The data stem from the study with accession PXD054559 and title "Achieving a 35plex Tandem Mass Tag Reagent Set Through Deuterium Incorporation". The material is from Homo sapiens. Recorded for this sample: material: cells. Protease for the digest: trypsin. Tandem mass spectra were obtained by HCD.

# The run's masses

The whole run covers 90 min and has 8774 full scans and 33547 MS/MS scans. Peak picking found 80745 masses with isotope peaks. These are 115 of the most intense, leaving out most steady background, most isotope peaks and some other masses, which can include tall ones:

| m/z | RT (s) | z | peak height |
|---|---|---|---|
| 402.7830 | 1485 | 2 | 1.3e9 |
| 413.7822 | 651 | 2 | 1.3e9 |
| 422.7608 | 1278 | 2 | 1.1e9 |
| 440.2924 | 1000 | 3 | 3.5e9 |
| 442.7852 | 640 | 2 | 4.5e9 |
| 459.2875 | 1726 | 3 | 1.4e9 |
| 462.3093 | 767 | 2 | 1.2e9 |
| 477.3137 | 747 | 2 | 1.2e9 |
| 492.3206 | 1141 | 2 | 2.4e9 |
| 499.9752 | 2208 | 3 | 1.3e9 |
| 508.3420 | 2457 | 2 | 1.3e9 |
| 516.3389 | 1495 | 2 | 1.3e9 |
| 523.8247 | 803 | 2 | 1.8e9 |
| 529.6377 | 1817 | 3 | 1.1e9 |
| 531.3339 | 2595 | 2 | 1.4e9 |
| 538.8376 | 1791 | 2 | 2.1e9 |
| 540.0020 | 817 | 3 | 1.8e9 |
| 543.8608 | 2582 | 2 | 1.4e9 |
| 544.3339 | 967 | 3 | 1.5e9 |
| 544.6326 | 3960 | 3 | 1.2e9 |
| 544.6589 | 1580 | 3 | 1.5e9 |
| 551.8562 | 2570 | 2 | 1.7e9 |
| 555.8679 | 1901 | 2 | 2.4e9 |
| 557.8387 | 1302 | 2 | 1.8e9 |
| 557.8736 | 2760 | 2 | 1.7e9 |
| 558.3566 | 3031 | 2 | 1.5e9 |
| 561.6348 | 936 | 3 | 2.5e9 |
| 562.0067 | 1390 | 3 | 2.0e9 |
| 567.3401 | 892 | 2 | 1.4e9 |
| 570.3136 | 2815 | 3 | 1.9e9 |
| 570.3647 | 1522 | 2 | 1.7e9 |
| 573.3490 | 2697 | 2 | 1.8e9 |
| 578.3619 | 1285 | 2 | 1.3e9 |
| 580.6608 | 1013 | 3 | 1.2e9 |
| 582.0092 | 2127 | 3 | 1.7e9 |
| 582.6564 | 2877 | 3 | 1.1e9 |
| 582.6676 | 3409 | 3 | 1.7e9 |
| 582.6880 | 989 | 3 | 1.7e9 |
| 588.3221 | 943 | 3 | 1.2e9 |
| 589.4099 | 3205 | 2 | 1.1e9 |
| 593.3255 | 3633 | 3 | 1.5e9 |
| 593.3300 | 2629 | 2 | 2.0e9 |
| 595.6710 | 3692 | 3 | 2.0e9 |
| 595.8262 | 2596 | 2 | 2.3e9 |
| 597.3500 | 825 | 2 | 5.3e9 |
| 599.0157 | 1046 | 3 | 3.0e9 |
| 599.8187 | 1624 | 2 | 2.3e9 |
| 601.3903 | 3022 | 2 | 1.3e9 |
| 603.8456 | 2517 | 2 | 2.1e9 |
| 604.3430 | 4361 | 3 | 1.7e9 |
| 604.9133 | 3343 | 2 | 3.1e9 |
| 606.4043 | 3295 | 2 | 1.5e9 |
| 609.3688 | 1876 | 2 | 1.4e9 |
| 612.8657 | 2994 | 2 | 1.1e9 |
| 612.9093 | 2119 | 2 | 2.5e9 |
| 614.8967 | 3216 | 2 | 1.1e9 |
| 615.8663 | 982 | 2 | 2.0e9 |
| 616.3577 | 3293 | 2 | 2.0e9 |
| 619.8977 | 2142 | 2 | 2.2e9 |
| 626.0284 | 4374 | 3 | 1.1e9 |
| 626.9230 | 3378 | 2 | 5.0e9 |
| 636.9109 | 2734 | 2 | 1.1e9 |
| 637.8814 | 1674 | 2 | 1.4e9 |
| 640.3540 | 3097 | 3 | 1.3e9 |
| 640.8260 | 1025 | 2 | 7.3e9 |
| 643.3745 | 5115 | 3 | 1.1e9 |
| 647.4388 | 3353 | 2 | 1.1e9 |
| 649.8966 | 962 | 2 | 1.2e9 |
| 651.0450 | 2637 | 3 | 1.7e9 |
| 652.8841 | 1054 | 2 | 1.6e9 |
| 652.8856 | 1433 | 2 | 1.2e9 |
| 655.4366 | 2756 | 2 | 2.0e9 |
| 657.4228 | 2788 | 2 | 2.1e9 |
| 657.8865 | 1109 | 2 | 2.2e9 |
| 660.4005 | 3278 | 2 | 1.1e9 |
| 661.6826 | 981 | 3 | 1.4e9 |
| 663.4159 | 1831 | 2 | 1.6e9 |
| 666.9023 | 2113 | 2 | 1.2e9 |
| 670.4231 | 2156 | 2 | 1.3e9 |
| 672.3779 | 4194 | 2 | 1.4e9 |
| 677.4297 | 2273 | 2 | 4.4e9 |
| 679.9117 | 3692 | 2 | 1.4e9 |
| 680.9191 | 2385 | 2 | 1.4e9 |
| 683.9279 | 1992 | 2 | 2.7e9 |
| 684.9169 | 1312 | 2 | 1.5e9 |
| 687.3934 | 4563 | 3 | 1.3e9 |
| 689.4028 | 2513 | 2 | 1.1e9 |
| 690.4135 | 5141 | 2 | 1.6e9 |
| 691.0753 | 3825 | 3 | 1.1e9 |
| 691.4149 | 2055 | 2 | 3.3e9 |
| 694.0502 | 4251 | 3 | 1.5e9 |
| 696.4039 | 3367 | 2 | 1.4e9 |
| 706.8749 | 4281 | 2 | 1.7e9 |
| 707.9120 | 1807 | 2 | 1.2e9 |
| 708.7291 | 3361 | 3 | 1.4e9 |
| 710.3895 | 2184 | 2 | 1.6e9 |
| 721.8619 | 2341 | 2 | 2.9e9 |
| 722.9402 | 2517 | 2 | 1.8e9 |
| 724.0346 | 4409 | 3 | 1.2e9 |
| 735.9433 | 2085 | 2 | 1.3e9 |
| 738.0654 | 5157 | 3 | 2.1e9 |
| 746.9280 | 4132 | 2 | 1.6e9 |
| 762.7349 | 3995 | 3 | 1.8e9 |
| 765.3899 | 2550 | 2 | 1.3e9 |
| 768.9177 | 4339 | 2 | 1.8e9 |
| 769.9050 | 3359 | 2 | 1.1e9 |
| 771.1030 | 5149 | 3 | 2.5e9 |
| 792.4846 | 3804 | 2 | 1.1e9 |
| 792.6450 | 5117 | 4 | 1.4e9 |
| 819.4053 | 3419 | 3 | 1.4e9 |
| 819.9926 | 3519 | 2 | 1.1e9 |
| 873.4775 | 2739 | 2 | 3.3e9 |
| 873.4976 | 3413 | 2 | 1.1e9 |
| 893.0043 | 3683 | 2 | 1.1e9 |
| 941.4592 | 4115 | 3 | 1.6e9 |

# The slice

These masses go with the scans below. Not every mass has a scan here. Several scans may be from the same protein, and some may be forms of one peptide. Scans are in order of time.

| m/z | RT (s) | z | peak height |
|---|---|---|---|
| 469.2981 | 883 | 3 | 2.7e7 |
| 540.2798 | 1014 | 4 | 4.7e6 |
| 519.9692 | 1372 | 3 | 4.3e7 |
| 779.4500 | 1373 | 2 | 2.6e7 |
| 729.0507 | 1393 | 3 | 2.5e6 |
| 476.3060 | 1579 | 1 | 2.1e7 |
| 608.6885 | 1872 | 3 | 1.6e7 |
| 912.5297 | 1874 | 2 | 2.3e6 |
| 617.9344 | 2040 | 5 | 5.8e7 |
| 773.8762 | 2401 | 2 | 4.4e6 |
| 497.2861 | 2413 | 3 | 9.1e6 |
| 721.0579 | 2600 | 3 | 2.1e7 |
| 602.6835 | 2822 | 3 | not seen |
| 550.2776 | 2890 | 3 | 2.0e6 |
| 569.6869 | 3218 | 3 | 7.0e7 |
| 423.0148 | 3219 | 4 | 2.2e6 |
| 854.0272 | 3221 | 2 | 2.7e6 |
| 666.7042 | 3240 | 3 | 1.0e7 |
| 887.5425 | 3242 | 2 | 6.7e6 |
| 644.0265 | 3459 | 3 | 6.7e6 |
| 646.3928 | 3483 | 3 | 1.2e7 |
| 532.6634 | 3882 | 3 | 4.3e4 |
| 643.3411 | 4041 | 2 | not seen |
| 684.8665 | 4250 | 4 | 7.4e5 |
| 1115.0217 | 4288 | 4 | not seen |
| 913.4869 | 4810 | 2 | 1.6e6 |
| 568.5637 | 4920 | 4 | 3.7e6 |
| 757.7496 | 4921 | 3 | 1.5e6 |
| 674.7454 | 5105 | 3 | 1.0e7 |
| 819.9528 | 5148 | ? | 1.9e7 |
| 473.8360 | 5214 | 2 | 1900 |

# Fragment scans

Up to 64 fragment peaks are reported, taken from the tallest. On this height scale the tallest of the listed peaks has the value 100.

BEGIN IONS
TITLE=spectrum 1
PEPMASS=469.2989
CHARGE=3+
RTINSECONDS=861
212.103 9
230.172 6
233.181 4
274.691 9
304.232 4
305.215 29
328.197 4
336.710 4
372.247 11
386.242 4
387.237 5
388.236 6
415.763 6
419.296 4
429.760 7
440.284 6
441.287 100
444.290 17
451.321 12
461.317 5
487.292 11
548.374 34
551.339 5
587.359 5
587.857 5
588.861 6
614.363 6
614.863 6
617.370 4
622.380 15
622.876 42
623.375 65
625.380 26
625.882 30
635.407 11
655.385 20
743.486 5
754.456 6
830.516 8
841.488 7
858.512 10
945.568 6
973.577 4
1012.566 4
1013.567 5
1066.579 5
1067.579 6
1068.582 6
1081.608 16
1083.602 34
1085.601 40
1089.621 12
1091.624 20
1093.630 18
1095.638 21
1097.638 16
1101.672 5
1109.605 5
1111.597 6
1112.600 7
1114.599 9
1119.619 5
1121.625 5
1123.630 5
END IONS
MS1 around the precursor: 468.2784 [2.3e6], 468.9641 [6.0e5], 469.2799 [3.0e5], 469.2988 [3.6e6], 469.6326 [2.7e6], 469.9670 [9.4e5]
Shortlist:
  [TMTpro]-RPNVSPK[TMTpro] [high, 99%]
Protein: Cell growth-regulating nucleolar protein (LYAR, Q9NX58)
Labelled peaks: y2++ = 274.691 | intact tag = 305.215 | b3-NH3++ = 328.197 | b3++ = 336.710 | b4++ = 386.242 | b5++ = 429.760 | y1 = 451.321 | b1 = 461.317 | y2 = 548.374 | y3 = 635.407 | b3-NH3 = 655.385 | b4-NH3 = 754.456 | a5 = 830.516 | b5-NH3 = 841.488 | b5 = 858.512 | y6 = 945.568

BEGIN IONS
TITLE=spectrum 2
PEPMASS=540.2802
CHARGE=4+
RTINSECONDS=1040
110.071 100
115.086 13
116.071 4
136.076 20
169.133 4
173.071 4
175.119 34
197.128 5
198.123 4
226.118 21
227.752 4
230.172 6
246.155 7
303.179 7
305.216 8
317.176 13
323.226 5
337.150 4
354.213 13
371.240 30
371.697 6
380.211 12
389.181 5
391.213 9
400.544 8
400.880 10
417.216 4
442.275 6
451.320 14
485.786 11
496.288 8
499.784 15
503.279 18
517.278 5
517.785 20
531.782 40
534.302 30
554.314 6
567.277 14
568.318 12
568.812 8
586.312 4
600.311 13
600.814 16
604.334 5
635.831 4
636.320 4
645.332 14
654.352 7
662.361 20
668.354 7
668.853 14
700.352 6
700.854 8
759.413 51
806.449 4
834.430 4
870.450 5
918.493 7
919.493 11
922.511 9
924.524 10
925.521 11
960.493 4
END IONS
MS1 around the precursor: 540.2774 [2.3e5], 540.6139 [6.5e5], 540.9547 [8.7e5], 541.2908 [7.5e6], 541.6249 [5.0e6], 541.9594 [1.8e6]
Shortlist:
  [TMTpro]-M[Oxidation]DERPIHAEPQYPVR [high, 99%]
Protein: Cadherin-2 (CDH2, P19022)
Labelled peaks: imm H = 110.071 | imm Y = 136.076 | int(PV-CO) = 169.133 | y1 = 175.119 | int(PV) = 197.128 | int(PQ-CO) = 198.123 | int(PQ) = 226.118 | intact tag = 305.216 | y3-NH3 = 354.213 | y3 = 371.240 | y6-NH3++ = 371.697 | y6++ = 380.211 | int(PQY) = 389.181 | b7+++ = 400.544 | b7+++ M+1 = 400.880 | int(ERPI) = 496.288 | b2-CH4SO = 503.279 | y4-NH3 = 517.278 | b6++ = 531.782 | y4 = 534.302 | b2 = 567.277 | b7++ = 600.311 | b7++ M+1 = 600.814 | b8++ = 635.831 | y5-NH3 = 645.332 | y5 = 662.361 | b9++ = 700.352 | b9++ M+1 = 700.854 | y6 = 759.413 | y7-H2O = 870.450

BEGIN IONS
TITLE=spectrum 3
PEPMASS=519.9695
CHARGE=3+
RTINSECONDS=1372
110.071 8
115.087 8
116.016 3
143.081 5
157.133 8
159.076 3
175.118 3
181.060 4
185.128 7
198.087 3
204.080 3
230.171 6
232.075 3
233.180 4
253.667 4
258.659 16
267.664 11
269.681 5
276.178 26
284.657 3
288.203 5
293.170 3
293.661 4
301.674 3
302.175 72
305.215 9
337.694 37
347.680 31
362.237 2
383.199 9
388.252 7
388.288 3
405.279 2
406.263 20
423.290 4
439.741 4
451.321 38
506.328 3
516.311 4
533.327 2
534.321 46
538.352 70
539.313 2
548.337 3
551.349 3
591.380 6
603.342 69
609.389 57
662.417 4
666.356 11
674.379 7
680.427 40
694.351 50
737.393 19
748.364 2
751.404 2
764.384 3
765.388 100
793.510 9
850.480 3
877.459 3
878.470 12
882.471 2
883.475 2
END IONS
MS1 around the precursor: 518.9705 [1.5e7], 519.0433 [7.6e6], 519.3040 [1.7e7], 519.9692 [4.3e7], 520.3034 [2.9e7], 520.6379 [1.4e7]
Shortlist:
  [TMTpro]-TQC[Carbamidomethyl]ALAASK[TMTpro] [high, 99%]
Protein: Vacuolar protein sorting-associated protein 35 (VPS35, Q96QK1)
Labelled peaks: int(AA-CO) = 115.087 | int(AA) = 143.081 | int(AL-CO) = 157.133 | int(AS) = 159.076 | int(AL) = 185.128 | int(C[Carbamidomethyl]A-CO) = 204.080 | int(C[Carbamidomethyl]A) = 232.075 | y2++ = 269.681 | intact tag = 305.215 | y5-H2O++ = 388.252 | b1 = 406.263 | y1 = 451.321 | a2 = 506.328 | b2-H2O = 516.311 | b2 = 534.321 | y2 = 538.352 | y3-H2O = 591.380 | y3 = 609.389 | y4-H2O = 662.417 | a3 = 666.356 | y4 = 680.427 | b3 = 694.351 | a4 = 737.393 | b4-NH3 = 748.364 | b4 = 765.388 | y5 = 793.510 | a5 = 850.480 | b5 = 878.470

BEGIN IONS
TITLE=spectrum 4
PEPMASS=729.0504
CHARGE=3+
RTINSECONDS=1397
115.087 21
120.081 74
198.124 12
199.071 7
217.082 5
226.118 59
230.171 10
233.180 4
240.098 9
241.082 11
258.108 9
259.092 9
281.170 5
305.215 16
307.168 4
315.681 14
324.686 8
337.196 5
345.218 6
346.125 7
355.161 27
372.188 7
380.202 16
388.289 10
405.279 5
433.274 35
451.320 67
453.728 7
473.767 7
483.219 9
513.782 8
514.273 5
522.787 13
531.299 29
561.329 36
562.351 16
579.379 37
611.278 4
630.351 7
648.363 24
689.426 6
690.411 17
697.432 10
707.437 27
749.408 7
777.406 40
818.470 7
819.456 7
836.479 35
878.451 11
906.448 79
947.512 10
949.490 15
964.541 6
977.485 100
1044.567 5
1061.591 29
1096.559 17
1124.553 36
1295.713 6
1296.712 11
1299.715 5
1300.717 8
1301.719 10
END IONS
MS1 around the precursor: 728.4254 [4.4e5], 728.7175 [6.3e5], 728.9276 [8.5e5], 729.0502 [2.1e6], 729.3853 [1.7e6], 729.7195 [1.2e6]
Shortlist:
  [TMTpro]-QQSEEAFPQEQQK[TMTpro] [high, 99%]
Protein: D-glucuronyl C5-epimerase (GLCE, O94923)
Labelled peaks: imm F = 120.081 | int(PQ-CO) = 198.124 | int(SE-H2O) = 199.071 | int(SE) = 217.082 | int(PQ) = 226.118 | int(QE-H2O) = 240.098 | int(EE-H2O) = 241.082 | int(QE) = 258.108 | int(EE) = 259.092 | intact tag = 305.215 | int(SEE) = 346.125 | int(PQE) = 355.161 | a1 = 405.279 | b1 = 433.274 | y1 = 451.320 | y5-H2O++ = 473.767 | int(PQEQ) = 483.219 | y6-NH3++ = 522.787 | y6++ = 531.299 | b2 = 561.329 | y2-NH3 = 562.351 | y2 = 579.379 | int(PQEQQ) = 611.278 | b3-H2O = 630.351 | b3 = 648.363 | y3-H2O = 689.426 | y3-NH3 = 690.411 | y3 = 707.437 | a4 = 749.408 | b4 = 777.406 | y4-H2O = 818.470 | y4-NH3 = 819.456 | y4 = 836.479 | a5 = 878.451 | b5 = 906.448 | y5-NH3 = 947.512 | a6 = 949.490 | y5 = 964.541 | b6 = 977.485 | y6-NH3 = 1044.567 | y6 = 1061.591 | a7 = 1096.559 | b7 = 1124.553

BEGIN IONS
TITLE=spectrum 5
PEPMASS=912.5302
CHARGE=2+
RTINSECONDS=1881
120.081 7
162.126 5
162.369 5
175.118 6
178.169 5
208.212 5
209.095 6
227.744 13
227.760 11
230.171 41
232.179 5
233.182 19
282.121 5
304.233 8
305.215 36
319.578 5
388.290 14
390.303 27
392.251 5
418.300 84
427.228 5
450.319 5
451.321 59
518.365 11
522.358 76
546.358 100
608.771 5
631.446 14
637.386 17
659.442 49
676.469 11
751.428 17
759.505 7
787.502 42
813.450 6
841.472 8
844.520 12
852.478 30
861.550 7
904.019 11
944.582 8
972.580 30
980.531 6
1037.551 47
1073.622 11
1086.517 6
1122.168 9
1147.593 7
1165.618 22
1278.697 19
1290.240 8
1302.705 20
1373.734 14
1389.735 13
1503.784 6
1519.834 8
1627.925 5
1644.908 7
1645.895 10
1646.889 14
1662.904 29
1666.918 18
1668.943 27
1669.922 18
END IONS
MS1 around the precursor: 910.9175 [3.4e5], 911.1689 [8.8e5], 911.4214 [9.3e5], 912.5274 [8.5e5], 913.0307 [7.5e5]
Shortlist:
  [TMTpro]-LQIQGQTNDAK[TMTpro] [high, 99%]
Protein: Kidney mitochondrial carrier protein 1 (SLC25A30, Q5SVS4)
Labelled peaks: intact tag = 305.215 | a1 = 390.303 | b1 = 418.300 | int(QIQG) = 427.228 | y1 = 451.321 | a2 = 518.365 | y2 = 522.358 | b2 = 546.358 | a3 = 631.446 | y3 = 637.386 | b3 = 659.442 | y4 = 751.428 | a4 = 759.505 | b4 = 787.502 | b5 = 844.520 | y5 = 852.478 | parent-NH3++ = 904.019 | a6 = 944.582 | b6 = 972.580 | y6 = 980.531 | y7 = 1037.551 | b7 = 1073.622 | y8-H2O = 1147.593 | y8 = 1165.618 | y9 = 1278.697 | b9 = 1302.705 | b10 = 1373.734 | y10-NH3 = 1389.735

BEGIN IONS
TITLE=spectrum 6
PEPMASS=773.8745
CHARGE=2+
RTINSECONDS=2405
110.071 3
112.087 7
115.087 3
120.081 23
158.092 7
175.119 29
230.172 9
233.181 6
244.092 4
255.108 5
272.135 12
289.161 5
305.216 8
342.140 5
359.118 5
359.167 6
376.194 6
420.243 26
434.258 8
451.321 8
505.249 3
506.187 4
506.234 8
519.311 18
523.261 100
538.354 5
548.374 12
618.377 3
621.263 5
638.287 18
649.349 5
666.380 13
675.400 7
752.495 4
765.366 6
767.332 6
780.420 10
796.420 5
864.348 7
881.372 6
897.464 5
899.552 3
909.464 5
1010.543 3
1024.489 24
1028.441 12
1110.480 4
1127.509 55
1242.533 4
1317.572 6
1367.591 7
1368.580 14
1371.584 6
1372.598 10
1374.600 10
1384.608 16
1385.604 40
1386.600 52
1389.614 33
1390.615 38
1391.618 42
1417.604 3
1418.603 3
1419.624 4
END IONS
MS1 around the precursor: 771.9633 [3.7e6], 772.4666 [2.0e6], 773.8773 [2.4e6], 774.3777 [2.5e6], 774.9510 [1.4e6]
Shortlist:
  [TMTpro]-DVFNEDFSNR [high, 99%]
Protein: Sentrin-specific protease 5 (SENP5, Q96HI0)
Labelled peaks: imm R-NH3 = 112.087 | imm F = 120.081 | y1-NH3 = 158.092 | y1 = 175.119 | int(NE) = 244.092 | y2-NH3 = 272.135 | y2 = 289.161 | intact tag = 305.216 | int(NED) = 359.118 | y3-NH3 = 359.167 | y3 = 376.194 | b1 = 420.243 | y4-H2O = 505.249 | int(FNED) = 506.187 | y4-NH3 = 506.234 | b2 = 519.311 | y4 = 523.261 | y5-NH3 = 621.263 | y5 = 638.287 | b3 = 666.380 | parent-NH3++ = 765.366 | y6 = 767.332 | b4 = 780.420 | y7-NH3 = 864.348 | y7 = 881.372 | b5 = 909.464 | b6 = 1024.489 | y8 = 1028.441 | y9-NH3 = 1110.480 | y9 = 1127.509

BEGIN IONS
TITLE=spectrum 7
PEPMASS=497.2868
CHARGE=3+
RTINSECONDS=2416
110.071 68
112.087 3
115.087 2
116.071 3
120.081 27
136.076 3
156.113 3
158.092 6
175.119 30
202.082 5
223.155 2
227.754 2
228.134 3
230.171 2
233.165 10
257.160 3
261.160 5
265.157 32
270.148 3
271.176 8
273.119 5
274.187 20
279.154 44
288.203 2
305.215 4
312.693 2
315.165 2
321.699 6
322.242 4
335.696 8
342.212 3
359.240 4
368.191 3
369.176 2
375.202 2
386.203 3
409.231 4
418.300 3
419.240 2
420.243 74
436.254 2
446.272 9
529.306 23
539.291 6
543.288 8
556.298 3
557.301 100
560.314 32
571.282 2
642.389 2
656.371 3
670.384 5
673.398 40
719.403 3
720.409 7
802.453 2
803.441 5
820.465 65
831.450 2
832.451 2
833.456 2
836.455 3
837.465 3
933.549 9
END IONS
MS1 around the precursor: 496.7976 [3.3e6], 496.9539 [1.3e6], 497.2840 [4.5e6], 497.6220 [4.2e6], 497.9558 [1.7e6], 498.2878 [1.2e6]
Shortlist:
  [TMTpro]-DHIFLNSALR [high, 99%]
Protein: D-glucuronyl C5-epimerase (GLCE, O94923)
Labelled peaks: imm H = 110.071 | imm R-NH3 = 112.087 | imm F = 120.081 | y1-NH3 = 158.092 | y1 = 175.119 | int(NS) = 202.082 | int(LN) = 228.134 | int(IF-CO) = 233.165 | int(IF) = 261.160 | b2-H2O++ = 270.148 | y2-NH3 = 271.176 | int(NSA) = 273.119 | b2++ = 279.154 | y2 = 288.203 | intact tag = 305.215 | int(LNS) = 315.165 | b3++ = 335.696 | y3-NH3 = 342.212 | y3 = 359.240 | int(FLN) = 375.202 | int(LNSA) = 386.203 | b4++ = 409.231 | b1 = 420.243 | y4 = 446.272 | a2 = 529.306 | b2-H2O = 539.291 | y5-NH3 = 543.288 | b2 = 557.301 | y5 = 560.314 | a3 = 642.389 | y6-NH3 = 656.371 | b3 = 670.384 | y6 = 673.398 | y7-H2O = 802.453 | y7-NH3 = 803.441 | y7 = 820.465 | y8 = 933.549

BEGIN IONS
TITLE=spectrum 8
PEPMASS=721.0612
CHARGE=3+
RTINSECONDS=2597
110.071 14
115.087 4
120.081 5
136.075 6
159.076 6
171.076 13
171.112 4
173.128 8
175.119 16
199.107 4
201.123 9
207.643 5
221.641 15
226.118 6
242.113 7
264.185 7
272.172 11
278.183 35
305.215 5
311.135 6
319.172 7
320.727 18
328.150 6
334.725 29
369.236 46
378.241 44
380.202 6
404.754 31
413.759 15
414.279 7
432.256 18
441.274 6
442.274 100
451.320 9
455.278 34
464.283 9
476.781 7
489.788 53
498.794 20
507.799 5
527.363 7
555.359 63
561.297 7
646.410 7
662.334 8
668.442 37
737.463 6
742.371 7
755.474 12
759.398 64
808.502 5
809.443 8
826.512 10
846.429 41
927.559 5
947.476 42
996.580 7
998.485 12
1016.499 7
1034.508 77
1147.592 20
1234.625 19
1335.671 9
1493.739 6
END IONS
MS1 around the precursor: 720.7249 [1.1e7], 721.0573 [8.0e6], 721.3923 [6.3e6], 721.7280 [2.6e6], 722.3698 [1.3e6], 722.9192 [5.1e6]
Shortlist:
  [TMTpro]-HIISATSLSTSPTELGSR [fairly high, 90%]
Protein: Protein PRRC2B (PRRC2B, Q5JSZ5)
Labelled peaks: imm H = 110.071 | int(SA) = 159.076 | int(LG) = 171.112 | int(IS-CO) = 173.128 | y1 = 175.119 | int(PT) = 199.107 | int(IS) = 201.123 | b1++ = 221.641 | b2++ = 278.183 | intact tag = 305.215 | y3 = 319.172 | int(PTE) = 328.150 | b3++ = 334.725 | b4-H2O++ = 369.236 | b4++ = 378.241 | y7++ = 380.202 | b5-H2O++ = 404.754 | b5++ = 413.759 | a1 = 414.279 | y4 = 432.256 | b1 = 442.274 | b6-H2O++ = 455.278 | b6++ = 464.283 | b7-H2O++ = 498.794 | b7++ = 507.799 | a2 = 527.363 | b2 = 555.359 | y5 = 561.297 | b3 = 668.442 | b4-H2O = 737.463 | y7-NH3 = 742.371 | b4 = 755.474 | y7 = 759.398 | b5-H2O = 808.502 | b5 = 826.512 | y8 = 846.429 | b6 = 927.559 | y9 = 947.476 | b7-H2O = 996.580 | y10-H2O = 1016.499 | y10 = 1034.508 | y11 = 1147.592 | y12 = 1234.625 | y13 = 1335.671 | y15 = 1493.739

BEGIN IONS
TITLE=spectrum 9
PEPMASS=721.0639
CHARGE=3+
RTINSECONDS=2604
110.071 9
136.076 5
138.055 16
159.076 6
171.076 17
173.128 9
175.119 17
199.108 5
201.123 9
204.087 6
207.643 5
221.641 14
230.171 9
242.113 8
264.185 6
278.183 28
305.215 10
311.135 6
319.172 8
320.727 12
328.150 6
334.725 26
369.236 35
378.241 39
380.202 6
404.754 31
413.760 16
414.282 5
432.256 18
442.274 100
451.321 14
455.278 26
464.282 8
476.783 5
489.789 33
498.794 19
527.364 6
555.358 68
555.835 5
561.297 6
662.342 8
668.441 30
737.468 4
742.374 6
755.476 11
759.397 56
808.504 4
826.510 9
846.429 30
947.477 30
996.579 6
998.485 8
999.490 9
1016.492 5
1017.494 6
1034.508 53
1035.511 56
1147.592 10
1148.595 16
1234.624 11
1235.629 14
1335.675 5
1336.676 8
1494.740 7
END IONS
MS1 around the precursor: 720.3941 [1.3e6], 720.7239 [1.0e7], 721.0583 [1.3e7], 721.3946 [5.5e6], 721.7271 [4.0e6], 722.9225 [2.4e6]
The same precursor as scan 8 and at about the same time. Recurring here: that scan's y7, y7++, y8, y9, y10, y11, y12 and y13.
Shortlist:
  [TMTpro]-HIISATSLSTSPTELGSR [high, 99%]
Protein: Protein PRRC2B (PRRC2B, Q5JSZ5)
Labelled peaks: imm H = 110.071 | int(SA) = 159.076 | int(IS-CO) = 173.128 | y1 = 175.119 | int(PT) = 199.108 | int(IS) = 201.123 | b1++ = 221.641 | b2++ = 278.183 | intact tag = 305.215 | y3 = 319.172 | int(PTE) = 328.150 | b3++ = 334.725 | b4-H2O++ = 369.236 | b4++ = 378.241 | y7++ = 380.202 | b5-H2O++ = 404.754 | b5++ = 413.760 | a1 = 414.282 | y4 = 432.256 | b1 = 442.274 | b6-H2O++ = 455.278 | b6++ = 464.282 | b7-H2O++ = 498.794 | a2 = 527.364 | b2 = 555.358 | y5 = 561.297 | y6 = 662.342 | b3 = 668.441 | b4-H2O = 737.468 | y7-NH3 = 742.374 | b4 = 755.476 | y7 = 759.397 | b5-H2O = 808.504 | b5 = 826.510 | y8 = 846.429 | y9 = 947.477 | b7-H2O = 996.579 | y10-H2O = 1016.492 | y10-NH3 = 1017.494 | y10 = 1034.508 | y10 M+1 = 1035.511 | y11 = 1147.592 | y12 = 1234.624 | y12 M+1 = 1235.629 | y13 = 1335.675 | y13 M+1 = 1336.676

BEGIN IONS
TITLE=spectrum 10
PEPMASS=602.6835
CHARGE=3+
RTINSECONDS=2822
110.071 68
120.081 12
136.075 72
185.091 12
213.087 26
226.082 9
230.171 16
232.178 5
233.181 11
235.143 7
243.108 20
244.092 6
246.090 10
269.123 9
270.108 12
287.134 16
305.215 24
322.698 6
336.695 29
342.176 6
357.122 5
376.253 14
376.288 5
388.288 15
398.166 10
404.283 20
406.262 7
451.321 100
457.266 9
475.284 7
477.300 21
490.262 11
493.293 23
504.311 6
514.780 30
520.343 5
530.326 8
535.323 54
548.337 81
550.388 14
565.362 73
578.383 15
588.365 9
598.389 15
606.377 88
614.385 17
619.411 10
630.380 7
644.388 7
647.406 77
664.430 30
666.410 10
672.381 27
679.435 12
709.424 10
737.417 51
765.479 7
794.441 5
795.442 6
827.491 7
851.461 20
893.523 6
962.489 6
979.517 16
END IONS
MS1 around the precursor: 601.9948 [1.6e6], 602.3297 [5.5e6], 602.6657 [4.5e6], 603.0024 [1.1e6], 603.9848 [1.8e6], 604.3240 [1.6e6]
Shortlist:
  [TMTpro]-VMHLQDVEVK[TMTpro] [fairly high, 90%]
Protein: E3 ubiquitin-protein ligase TRIM4 (TRIM4, Q9C037)
Labelled peaks: imm H = 110.071 | intact tag = 305.215 | b3++ = 336.695 | a1 = 376.288 | b1 = 404.283 | y1 = 451.321 | b5++ = 457.266 | b6++ = 514.780 | b2 = 535.323 | y2 = 550.388 | a3 = 644.388 | b3 = 672.381 | y3 = 679.435 | y5 = 893.523

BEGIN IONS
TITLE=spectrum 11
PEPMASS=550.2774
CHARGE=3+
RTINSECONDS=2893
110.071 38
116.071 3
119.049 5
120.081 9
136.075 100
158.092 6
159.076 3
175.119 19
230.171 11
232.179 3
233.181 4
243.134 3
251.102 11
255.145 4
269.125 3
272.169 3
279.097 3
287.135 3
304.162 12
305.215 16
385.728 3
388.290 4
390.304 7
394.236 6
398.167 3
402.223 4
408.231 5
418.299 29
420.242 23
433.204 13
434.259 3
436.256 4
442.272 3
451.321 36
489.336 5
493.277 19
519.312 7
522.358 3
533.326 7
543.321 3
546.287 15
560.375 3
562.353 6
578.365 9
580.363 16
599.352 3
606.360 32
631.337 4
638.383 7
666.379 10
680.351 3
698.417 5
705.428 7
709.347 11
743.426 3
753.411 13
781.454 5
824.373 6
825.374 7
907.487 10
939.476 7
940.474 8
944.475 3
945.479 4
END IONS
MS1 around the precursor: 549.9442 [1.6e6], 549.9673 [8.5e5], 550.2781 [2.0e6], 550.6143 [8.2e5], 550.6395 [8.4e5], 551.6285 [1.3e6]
Shortlist:
  [TMTpro]-LYGDADYLEER via the M+1 peak [high, 99%]
Protein: CTP synthase 1 (CTPS1, P17812)
Labelled peaks: imm Y = 136.075 | y1-NH3 = 158.092 | y1 = 175.119 | y2-NH3 = 287.135 | y2 = 304.162 | intact tag = 305.215 | a1 = 390.304 | b1 = 418.299 | y3 = 433.204 | y4 = 546.287 | b3 = 638.383 | y5 = 709.347 | b4 = 753.411 | y6 = 824.373 | y6 M+1 = 825.374 | b6 = 939.476 | b6 M+1 = 940.474

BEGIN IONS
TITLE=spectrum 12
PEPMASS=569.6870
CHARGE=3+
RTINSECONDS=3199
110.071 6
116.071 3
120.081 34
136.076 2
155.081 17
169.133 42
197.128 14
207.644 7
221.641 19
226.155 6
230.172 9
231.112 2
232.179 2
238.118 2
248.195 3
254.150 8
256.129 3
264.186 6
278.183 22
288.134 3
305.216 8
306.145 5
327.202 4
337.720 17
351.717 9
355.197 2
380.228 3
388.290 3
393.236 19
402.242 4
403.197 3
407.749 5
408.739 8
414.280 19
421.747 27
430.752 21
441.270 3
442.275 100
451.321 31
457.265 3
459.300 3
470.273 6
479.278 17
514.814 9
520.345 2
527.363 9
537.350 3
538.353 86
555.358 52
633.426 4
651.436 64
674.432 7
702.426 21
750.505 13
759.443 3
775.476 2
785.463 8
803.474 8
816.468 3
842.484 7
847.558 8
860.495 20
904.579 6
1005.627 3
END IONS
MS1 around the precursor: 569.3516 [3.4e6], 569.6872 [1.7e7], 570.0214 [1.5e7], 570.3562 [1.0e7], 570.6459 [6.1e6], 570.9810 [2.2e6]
Shortlist:
  [TMTpro]-HLFTGPVLSK[TMTpro] [high, 99%]
Protein: Fumarylacetoacetase (FAH, P16930)
Labelled peaks: imm H = 110.071 | imm F = 120.081 | int(GP) = 155.081 | int(PV-CO) = 169.133 | int(PV) = 197.128 | b1++ = 221.641 | int(TGP-H2O) = 238.118 | int(GPV) = 254.150 | int(TGP) = 256.129 | b2++ = 278.183 | int(FTG-H2O) = 288.134 | intact tag = 305.216 | int(FTG) = 306.145 | b3++ = 351.717 | int(TGPV) = 355.197 | b4-H2O++ = 393.236 | b4++ = 402.242 | int(FTGP) = 403.197 | a1 = 414.280 | b5-H2O++ = 421.747 | b5++ = 430.752 | b1 = 442.275 | y1 = 451.321 | b6-H2O++ = 470.273 | b6++ = 479.278 | y2-H2O = 520.345 | a2 = 527.363 | b2-H2O = 537.350 | y2 = 538.353 | b2 = 555.358 | y3-H2O = 633.426 | y3 = 651.436 | a3 = 674.432 | b3 = 702.426 | y4 = 750.505 | a4 = 775.476 | b4-H2O = 785.463 | b4 = 803.474 | b5-H2O = 842.484 | y5 = 847.558 | b5 = 860.495 | y6 = 904.579 | y7 = 1005.627

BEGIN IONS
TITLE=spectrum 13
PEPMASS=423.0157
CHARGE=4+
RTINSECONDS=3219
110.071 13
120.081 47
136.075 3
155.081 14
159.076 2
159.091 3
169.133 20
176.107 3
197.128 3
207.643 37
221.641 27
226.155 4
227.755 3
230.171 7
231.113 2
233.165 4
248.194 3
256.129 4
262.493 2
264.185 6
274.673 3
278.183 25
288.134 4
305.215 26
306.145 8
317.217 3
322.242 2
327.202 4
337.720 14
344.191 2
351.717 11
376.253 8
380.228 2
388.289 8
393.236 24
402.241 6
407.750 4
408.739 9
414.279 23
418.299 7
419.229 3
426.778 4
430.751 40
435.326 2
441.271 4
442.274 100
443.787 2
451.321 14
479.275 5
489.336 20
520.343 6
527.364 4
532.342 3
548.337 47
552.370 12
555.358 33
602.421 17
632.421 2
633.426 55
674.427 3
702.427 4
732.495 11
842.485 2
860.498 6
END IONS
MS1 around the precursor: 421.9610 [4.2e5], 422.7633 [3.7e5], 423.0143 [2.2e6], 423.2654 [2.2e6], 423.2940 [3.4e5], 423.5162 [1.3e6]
Relative to scan 12, the neutral mass is about 18.01 Da lighter. The peaks in common include scan 12's b2++, b3, b3++, b4++, b5, b5++, b6++ and y1. Moved by the same mass: that scan's y2 to 520.343, y3 to 633.426, y4 to 732.495.
Shortlist:
  [TMTpro]-HLFTGPVLS[Dehydrated]K[TMTpro] [fairly high, 90%]
Protein: Fumarylacetoacetase (FAH, P16930)
Labelled peaks: imm H = 110.071 | imm F = 120.081 | int(GP) = 155.081 | int(TG) = 159.076 | int(PV-CO) = 169.133 | int(PV) = 197.128 | b1++ = 221.641 | int(TGP) = 256.129 | b2++ = 278.183 | int(FTG-H2O) = 288.134 | intact tag = 305.215 | int(FTG) = 306.145 | y3++ = 317.217 | b3++ = 351.717 | b4-H2O++ = 393.236 | b4++ = 402.241 | a1 = 414.279 | int(LFTG) = 419.229 | b5++ = 430.751 | b1 = 442.274 | y6++ = 443.787 | y1 = 451.321 | b6++ = 479.275 | y2 = 520.343 | a2 = 527.364 | b2 = 555.358 | y3 = 633.426 | a3 = 674.427 | b3 = 702.427 | y4 = 732.495 | b5-H2O = 842.485 | b5 = 860.498

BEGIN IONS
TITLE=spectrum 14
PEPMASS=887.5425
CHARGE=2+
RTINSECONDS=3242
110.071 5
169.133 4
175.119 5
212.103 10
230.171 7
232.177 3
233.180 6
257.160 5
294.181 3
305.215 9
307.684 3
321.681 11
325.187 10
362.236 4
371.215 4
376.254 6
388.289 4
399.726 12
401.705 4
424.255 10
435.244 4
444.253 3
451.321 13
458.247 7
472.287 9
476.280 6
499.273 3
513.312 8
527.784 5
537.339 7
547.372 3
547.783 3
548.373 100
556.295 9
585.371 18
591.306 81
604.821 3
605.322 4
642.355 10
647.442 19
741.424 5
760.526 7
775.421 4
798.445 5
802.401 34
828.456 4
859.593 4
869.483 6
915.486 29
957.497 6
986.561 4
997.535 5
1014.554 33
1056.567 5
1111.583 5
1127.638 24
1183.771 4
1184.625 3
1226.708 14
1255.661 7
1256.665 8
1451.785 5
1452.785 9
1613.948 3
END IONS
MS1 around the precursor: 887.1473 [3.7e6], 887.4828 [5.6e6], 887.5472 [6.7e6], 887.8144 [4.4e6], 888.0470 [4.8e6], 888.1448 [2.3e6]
Shortlist:
  [TMTpro]-GNDPNIVIVPK[TMTpro] [high, 99%]
Protein: Protein PRRC2B (PRRC2B, Q5JSZ5)
Labelled peaks: int(PN) = 212.103 | intact tag = 305.215 | int(PNI) = 325.187 | b1 = 362.236 | int(PNIV) = 424.255 | y1 = 451.321 | b2 = 476.280 | int(PNIVI) = 537.339 | y2 = 548.373 | b3 = 591.306 | y3 = 647.442 | y4 = 760.526 | b5 = 802.401 | y5 = 859.593 | b6 = 915.486 | a7 = 986.561 | b7-NH3 = 997.535 | b7 = 1014.554 | b8 = 1127.638 | y8 = 1183.771 | b9 = 1226.708

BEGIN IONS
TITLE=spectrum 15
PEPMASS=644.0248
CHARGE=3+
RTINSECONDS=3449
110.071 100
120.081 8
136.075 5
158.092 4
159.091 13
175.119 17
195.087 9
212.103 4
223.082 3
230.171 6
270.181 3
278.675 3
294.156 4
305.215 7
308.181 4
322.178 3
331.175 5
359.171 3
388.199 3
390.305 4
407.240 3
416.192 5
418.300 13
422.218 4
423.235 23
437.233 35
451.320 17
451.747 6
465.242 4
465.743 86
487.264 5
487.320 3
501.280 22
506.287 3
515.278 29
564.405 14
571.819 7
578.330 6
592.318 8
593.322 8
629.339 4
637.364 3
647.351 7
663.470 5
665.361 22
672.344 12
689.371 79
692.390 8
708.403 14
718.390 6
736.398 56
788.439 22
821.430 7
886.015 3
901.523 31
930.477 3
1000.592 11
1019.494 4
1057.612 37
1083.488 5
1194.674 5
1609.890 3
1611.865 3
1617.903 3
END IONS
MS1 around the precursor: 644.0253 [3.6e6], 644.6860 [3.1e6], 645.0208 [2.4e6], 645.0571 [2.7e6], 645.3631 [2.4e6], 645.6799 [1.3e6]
Shortlist:
  [TMTpro]-LC[Carbamidomethyl]SAHGVLVPGGFGVR [high, 99%]
Protein: CTP synthase 1 (CTPS1, P17812)
Labelled peaks: imm H = 110.071 | imm F = 120.081 | y1-NH3 = 158.092 | y1 = 175.119 | int(HG) = 195.087 | int(PGG) = 212.103 | int(GVL) = 270.181 | int(HGV) = 294.156 | intact tag = 305.215 | int(PGGF) = 359.171 | a1 = 390.305 | int(HGVL) = 407.240 | int(PGGFG) = 416.192 | b1 = 418.300 | b5++ = 437.233 | b6++ = 465.743 | b7++ = 515.278 | b8++ = 571.819 | b2 = 578.330 | y6 = 592.318 | a3 = 637.364 | b3-H2O = 647.351 | b3 = 665.361 | y7-NH3 = 672.344 | y7 = 689.371 | a4 = 708.403 | b4-H2O = 718.390 | b4 = 736.398 | y8 = 788.439 | y9 = 901.523 | b6 = 930.477 | y10 = 1000.592 | y11 = 1057.612 | y12 = 1194.674
Likely also present: [TMTpro]-SNSVEM[Oxidation]DWVLK[TMTpro] (3+), giving y1 = 451.320 | b2 = 506.287 | y2 = 564.405 | b3 = 593.322 | y3 = 663.470 | b4 = 692.390 | b5 = 821.430 | b7 = 1083.488

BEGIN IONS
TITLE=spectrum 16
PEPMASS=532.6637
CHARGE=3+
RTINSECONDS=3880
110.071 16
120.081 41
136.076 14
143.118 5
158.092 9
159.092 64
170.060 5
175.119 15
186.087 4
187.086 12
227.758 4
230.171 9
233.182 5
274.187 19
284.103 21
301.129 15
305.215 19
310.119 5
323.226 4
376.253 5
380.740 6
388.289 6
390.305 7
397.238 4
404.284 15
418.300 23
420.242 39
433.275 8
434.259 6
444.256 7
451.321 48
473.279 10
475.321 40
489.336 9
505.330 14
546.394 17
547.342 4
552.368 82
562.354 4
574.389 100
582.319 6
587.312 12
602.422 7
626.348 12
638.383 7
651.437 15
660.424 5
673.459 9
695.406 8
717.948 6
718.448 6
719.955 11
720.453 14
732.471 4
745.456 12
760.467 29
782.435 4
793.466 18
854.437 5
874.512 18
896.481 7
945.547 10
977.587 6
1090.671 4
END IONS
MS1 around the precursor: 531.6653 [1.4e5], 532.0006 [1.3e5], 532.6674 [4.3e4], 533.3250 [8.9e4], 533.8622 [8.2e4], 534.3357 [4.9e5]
Shortlist:
  [TMTpro]-IGVWNAVTK[TMTpro] [high, 99%]
Protein: SH3KBP1-binding protein 1 (SHKBP1, Q8TBC3)
Labelled peaks: int(NA-CO) = 158.092 | imm W = 159.092 | int(NA) = 186.087 | int(WN) = 301.129 | intact tag = 305.215 | a1 = 390.305 | b1 = 418.300 | y1 = 451.321 | b2 = 475.321 | a3 = 546.394 | y2 = 552.368 | b3 = 574.389 | y3 = 651.437 | a4 = 732.471 | b4 = 760.467 | b5 = 874.512 | b6 = 945.547

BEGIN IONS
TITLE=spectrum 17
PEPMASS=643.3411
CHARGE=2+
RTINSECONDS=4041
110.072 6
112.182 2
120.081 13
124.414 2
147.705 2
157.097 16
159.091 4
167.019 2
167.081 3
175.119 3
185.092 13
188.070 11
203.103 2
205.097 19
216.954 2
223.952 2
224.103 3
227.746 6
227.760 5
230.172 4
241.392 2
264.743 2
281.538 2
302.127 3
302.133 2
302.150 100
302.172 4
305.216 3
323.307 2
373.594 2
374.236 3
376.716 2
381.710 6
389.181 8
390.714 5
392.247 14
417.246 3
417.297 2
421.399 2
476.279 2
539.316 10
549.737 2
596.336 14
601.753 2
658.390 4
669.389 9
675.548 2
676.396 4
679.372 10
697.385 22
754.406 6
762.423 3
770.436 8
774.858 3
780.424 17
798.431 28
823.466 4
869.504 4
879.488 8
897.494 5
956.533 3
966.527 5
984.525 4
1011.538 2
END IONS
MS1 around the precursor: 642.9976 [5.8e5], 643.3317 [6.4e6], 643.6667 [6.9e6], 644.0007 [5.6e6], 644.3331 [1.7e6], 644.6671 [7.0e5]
Shortlist:
  [TMTpro]-SFGTTVSPW [high, 99%]
Protein: Fumarylacetoacetase (FAH, P16930)
Labelled peaks: imm F = 120.081 | int(SP-CO) = 157.097 | imm W = 159.091 | int(SP-H2O) = 167.081 | int(SP) = 185.092 | int(TT) = 203.103 | y1 = 205.097 | y2 = 302.150 | int(TTV) = 302.172 | intact tag = 305.216 | y3 = 389.181 | b1 = 392.247 | b2 = 539.316 | b3 = 596.336 | a4 = 669.389 | b4-H2O = 679.372 | b4 = 697.385 | a5 = 770.436 | b5-H2O = 780.424 | b5 = 798.431 | a6 = 869.504 | b6-H2O = 879.488 | b6 = 897.494 | a7 = 956.533 | b7-H2O = 966.527 | b7 = 984.525

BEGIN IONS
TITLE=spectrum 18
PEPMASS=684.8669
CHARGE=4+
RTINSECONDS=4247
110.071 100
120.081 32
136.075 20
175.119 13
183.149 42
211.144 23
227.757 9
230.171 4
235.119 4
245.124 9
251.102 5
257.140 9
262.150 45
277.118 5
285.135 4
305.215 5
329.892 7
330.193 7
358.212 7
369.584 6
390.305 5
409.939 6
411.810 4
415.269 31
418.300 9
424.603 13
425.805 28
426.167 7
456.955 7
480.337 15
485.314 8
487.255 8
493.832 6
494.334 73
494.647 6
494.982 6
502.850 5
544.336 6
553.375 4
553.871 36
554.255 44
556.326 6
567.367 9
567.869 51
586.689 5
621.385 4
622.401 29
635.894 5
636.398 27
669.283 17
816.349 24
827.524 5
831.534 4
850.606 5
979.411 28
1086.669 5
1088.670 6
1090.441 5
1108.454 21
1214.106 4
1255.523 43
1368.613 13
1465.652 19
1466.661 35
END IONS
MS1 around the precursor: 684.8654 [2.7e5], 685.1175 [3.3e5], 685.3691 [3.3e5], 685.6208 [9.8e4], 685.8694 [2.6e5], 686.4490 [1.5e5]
Shortlist:
  [TMTpro]-LK[TMTpro]HFHPLFEYFDYESR [high, 99%]
Protein: Vacuolar protein sorting-associated protein 35 (VPS35, Q96QK1)
Labelled peaks: imm H = 110.071 | imm F = 120.081 | imm Y = 136.075 | y1 = 175.119 | int(PL-CO) = 183.149 | int(PL) = 211.144 | int(HP) = 235.119 | y2-NH3 = 245.124 | int(HF-CO) = 257.140 | y2 = 262.150 | int(FE) = 277.118 | int(HF) = 285.135 | intact tag = 305.215 | b3+++ = 329.892 | int(PLF) = 358.212 | a1 = 390.305 | b1 = 418.300 | b5+++ = 424.603 | b2++ = 425.805 | int(YFD) = 426.167 | b6+++ = 456.955 | int(PLFE) = 487.255 | b3++ = 494.334 | b7+++ = 494.647 | b7+++ M+1 = 494.982 | y4 = 554.255 | b4++ = 567.869 | b9+++ = 586.689 | b5++ = 636.398 | y5 = 669.283 | y6 = 816.349 | b2 = 850.606 | y7 = 979.411 | y8-H2O = 1090.441 | y8 = 1108.454 | y9 = 1255.523 | y10 = 1368.613 | y11 = 1465.652

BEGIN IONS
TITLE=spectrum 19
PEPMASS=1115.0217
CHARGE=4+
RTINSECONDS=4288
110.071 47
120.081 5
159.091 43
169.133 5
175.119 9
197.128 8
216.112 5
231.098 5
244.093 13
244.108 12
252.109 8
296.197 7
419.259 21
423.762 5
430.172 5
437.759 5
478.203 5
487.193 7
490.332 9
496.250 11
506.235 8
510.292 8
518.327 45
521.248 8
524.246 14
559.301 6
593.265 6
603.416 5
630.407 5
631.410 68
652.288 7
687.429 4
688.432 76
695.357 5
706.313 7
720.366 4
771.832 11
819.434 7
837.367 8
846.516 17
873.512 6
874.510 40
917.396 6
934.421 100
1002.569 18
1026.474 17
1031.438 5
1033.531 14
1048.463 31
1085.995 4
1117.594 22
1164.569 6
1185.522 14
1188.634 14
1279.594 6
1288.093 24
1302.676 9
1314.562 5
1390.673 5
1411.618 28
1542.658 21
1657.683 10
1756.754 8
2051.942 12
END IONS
Shortlist:
  [TMTpro]-NVLGWQDANSTEFDPTTSHPVVVDMPEHNPGQMGGTMR via the M+1 peak [fairly high, 95%]
Protein: CTP synthase 1 (CTPS1, P17812)
Labelled peaks: imm H = 110.071 | imm F = 120.081 | imm W = 159.091 | int(PV-CO) = 169.133 | y1 = 175.119 | int(PV) = 197.128 | int(GW-CO) = 216.112 | int(TE) = 231.098 | int(QD) = 244.093 | int(GW) = 244.108 | int(HN) = 252.109 | int(PVV) = 296.197 | b1 = 419.259 | int(WQD) = 430.172 | int(PEHN) = 478.203 | int(GWQD) = 487.193 | a2 = 490.332 | int(PVVVD) = 510.292 | b2 = 518.327 | y5 = 521.248 | int(PTTSH) = 524.246 | y11++ = 593.265 | a3 = 603.416 | b3 = 631.410 | y6 = 652.288 | b4 = 688.432 | y13++ = 706.313 | y14++ = 771.832 | y8 = 837.367 | a5 = 846.516 | b5 = 874.510 | y9-NH3 = 917.396 | y9 = 934.421 | b6 = 1002.569 | y19++ = 1026.474 | y10-NH3 = 1031.438 | y10 = 1048.463 | y20-H2O++ = 1085.995 | b7 = 1117.594 | y11 = 1185.522 | b8 = 1188.634 | y24++ = 1288.093 | b9 = 1302.676 | y12 = 1314.562 | y13 = 1411.618 | y14 = 1542.658 | y15 = 1657.683 | y16 = 1756.754 | y19 = 2051.942

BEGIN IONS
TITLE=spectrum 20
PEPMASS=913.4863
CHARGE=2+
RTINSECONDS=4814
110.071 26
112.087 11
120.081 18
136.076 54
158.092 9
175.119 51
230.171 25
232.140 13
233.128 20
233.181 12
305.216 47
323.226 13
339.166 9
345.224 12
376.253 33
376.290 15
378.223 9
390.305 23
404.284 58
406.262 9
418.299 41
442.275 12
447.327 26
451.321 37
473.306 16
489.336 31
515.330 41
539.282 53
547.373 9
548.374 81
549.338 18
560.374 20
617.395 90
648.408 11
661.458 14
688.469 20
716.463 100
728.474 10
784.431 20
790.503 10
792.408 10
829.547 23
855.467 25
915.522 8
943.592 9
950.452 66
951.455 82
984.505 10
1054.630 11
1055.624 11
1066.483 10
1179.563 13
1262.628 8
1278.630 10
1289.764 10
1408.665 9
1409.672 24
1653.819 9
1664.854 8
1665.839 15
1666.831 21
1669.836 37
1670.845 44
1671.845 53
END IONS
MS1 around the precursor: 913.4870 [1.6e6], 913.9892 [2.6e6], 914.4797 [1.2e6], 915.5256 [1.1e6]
Shortlist:
  [TMTpro]-IMVLDGGMGTMIQR [fairly high, 90%]
Protein: Methionine synthase (MTR, Q99707)
Labelled peaks: imm R-NH3 = 112.087 | y1-NH3 = 158.092 | y1 = 175.119 | intact tag = 305.216 | a1 = 390.305 | b1 = 418.299 | b2 = 549.338 | b3 = 648.408 | b6-H2O = 915.522 | y9 = 950.452 | y13 = 1408.665

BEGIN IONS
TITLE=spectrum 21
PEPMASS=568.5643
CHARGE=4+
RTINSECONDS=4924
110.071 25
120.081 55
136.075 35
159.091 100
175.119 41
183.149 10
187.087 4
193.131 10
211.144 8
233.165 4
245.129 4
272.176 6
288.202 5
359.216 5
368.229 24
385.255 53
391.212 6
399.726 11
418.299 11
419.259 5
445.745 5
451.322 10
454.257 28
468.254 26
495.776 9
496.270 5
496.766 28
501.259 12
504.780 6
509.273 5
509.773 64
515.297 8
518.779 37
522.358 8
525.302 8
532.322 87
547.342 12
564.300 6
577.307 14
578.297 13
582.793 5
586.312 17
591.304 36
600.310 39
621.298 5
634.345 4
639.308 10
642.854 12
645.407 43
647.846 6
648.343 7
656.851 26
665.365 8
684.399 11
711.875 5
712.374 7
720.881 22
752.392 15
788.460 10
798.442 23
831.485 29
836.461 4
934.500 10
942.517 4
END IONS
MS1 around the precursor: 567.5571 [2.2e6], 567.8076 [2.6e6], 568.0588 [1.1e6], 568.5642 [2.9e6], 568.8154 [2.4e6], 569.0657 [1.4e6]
Shortlist:
  [TMTpro]-LEHNHTYIQWLFPLR [high, 99%]
Protein: Opioid growth factor receptor-like protein 1 (OGFRL1, Q5TC84)
Labelled peaks: imm H = 110.071 | imm F = 120.081 | imm Y = 136.075 | imm W = 159.091 | y1 = 175.119 | int(PL-CO) = 183.149 | y3++ = 193.131 | int(PL) = 211.144 | int(FP) = 245.129 | y2 = 288.202 | y3-NH3 = 368.229 | y3 = 385.255 | b4-NH3++ = 391.212 | b4++ = 399.726 | b1 = 418.299 | b5++ = 468.254 | b6-H2O++ = 509.773 | y4-NH3 = 515.297 | b6++ = 518.779 | y4 = 532.322 | b2 = 547.342 | b7-H2O++ = 591.304 | b7++ = 600.310 | y5 = 645.407 | b8-H2O++ = 647.846 | b8-NH3++ = 648.343 | b8++ = 656.851 | b3 = 684.399 | b9-H2O++ = 711.875 | b9-NH3++ = 712.374 | b9++ = 720.881 | b4 = 798.442 | y6 = 831.485 | y7-NH3 = 942.517

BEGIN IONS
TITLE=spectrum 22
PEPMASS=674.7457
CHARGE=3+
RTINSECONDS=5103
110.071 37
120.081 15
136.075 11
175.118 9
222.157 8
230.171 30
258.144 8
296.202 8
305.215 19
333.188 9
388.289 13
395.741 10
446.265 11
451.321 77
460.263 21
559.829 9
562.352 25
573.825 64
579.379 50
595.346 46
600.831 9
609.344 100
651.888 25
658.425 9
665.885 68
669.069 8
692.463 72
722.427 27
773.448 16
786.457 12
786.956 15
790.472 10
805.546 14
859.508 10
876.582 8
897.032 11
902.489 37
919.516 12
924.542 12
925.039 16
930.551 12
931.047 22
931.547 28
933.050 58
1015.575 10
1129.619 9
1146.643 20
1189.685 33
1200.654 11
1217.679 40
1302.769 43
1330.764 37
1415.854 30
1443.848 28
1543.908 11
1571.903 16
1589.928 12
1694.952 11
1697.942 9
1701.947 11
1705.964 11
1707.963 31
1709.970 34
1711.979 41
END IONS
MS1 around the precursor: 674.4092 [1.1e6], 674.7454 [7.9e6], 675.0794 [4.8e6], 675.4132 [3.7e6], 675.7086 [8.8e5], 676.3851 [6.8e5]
Shortlist:
  [TMTpro]-TLRDEINAILQK[TMTpro] [high, 99%]
Protein: Methionine synthase (MTR, Q99707)
Labelled peaks: intact tag = 305.215 | b4++ = 395.741 | y1 = 451.321 | b5++ = 460.263 | y2-NH3 = 562.352 | b7++ = 573.825 | y2 = 579.379 | b8-NH3++ = 600.831 | b8++ = 609.344 | b3-NH3 = 658.425 | b9++ = 665.885 | parent-NH3+++ = 669.069 | y3 = 692.463 | b10++ = 722.427 | b4-NH3 = 773.448 | b11++ = 786.457 | b11++ M+1 = 786.956 | b4 = 790.472 | y4 = 805.546 | y5 = 876.582 | b5-NH3 = 902.489 | b5 = 919.516 | b6-NH3 = 1015.575 | b7-NH3 = 1129.619 | b7 = 1146.643 | a8 = 1189.685 | b8-NH3 = 1200.654 | b8 = 1217.679 | a9 = 1302.769 | b9 = 1330.764 | a10 = 1415.854 | b10 = 1443.848 | a11 = 1543.908 | b11 = 1571.903

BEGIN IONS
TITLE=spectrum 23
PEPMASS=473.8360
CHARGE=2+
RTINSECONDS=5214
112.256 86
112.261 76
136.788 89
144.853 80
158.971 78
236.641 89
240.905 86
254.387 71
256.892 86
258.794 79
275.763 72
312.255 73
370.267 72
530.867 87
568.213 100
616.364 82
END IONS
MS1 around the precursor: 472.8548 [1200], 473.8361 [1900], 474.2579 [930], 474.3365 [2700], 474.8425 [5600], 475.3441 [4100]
Shortlist: no confident match

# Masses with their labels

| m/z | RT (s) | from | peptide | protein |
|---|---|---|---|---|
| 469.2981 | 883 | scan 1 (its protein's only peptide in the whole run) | [TMTpro]-RPNVSPK[TMTpro] | LYAR (rests on one peptide) |
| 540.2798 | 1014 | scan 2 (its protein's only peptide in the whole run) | [TMTpro]-M[Oxidation]DERPIHAEPQYPVR | CDH2 (rests on one peptide) |
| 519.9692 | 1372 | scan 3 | [TMTpro]-TQC[Carbamidomethyl]ALAASK[TMTpro] | VPS35 |
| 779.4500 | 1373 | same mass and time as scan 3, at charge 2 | [TMTpro]-TQC[Carbamidomethyl]ALAASK[TMTpro] | VPS35 |
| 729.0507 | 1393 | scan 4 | [TMTpro]-QQSEEAFPQEQQK[TMTpro] | GLCE |
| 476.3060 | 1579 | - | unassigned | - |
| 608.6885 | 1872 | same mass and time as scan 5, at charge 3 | [TMTpro]-LQIQGQTNDAK[TMTpro] | SLC25A30 |
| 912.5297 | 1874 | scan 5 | [TMTpro]-LQIQGQTNDAK[TMTpro] | SLC25A30 |
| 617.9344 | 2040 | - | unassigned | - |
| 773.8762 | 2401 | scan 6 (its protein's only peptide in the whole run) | [TMTpro]-DVFNEDFSNR | SENP5 (rests on one peptide) |
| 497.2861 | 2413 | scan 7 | [TMTpro]-DHIFLNSALR | GLCE |
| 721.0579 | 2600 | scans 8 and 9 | [TMTpro]-HIISATSLSTSPTELGSR | PRRC2B |
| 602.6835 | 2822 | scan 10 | [TMTpro]-VMHLQDVEVK[TMTpro] | TRIM4 |
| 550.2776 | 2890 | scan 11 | [TMTpro]-LYGDADYLEER via the M+1 peak | CTPS1 |
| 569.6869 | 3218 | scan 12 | [TMTpro]-HLFTGPVLSK[TMTpro] | FAH |
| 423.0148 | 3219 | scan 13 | [TMTpro]-HLFTGPVLS[Dehydrated]K[TMTpro] | FAH |
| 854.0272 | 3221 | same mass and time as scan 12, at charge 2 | [TMTpro]-HLFTGPVLSK[TMTpro] | FAH |
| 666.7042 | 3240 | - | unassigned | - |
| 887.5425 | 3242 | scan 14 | [TMTpro]-GNDPNIVIVPK[TMTpro] | PRRC2B |
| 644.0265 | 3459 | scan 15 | [TMTpro]-LC[Carbamidomethyl]SAHGVLVPGGFGVR | CTPS1 |
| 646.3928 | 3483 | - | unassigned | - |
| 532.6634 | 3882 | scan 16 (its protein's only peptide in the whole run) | [TMTpro]-IGVWNAVTK[TMTpro] | SHKBP1 (rests on one peptide) |
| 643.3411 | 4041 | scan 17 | [TMTpro]-SFGTTVSPW | FAH |
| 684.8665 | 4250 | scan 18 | [TMTpro]-LK[TMTpro]HFHPLFEYFDYESR | VPS35 |
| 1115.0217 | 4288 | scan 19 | [TMTpro]-NVLGWQDANSTEFDPTTSHPVVVDMPEHNPGQMGGTMR via the M+1 peak | CTPS1 |
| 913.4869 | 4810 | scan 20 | [TMTpro]-IMVLDGGMGTMIQR | MTR |
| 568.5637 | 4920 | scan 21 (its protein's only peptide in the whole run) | [TMTpro]-LEHNHTYIQWLFPLR | OGFRL1 (rests on one peptide) |
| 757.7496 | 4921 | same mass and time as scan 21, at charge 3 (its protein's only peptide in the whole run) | [TMTpro]-LEHNHTYIQWLFPLR | OGFRL1 (rests on one peptide) |
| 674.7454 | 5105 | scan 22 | [TMTpro]-TLRDEINAILQK[TMTpro] | MTR |
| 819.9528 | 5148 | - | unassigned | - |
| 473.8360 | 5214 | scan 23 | unassigned | - |

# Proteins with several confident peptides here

- Scans 3 and 18: 2 peptides of Vacuolar protein sorting-associated protein 35 (VPS35, Q96QK1). These scans cover residues 418-433 and 651-659 of its 796 residues.
- Scans 4 and 7: 2 peptides of D-glucuronyl C5-epimerase (GLCE, O94923). These scans cover residues 71-83 and 463-472 of its 617 residues.
- Scans 8, 9 and 14: 2 peptides of Protein PRRC2B (PRRC2B, Q5JSZ5). These scans cover residues 72-82 and 216-233 of its 2229 residues.
- Scans 11, 15 and 19: 3 peptides of CTP synthase 1 (CTPS1, P17812). These scans cover residues 361-376, 412-449 and 467-477 of its 591 residues.
- Scans 12, 13 and 17: 2 peptides of Fumarylacetoacetase (FAH, P16930). These scans cover residues 48-57 and 254-262 of its 419 residues.
- Scans 20 and 22: 2 peptides of Methionine synthase (MTR, Q99707). These scans cover residues 17-28 and 30-43 of its 1265 residues.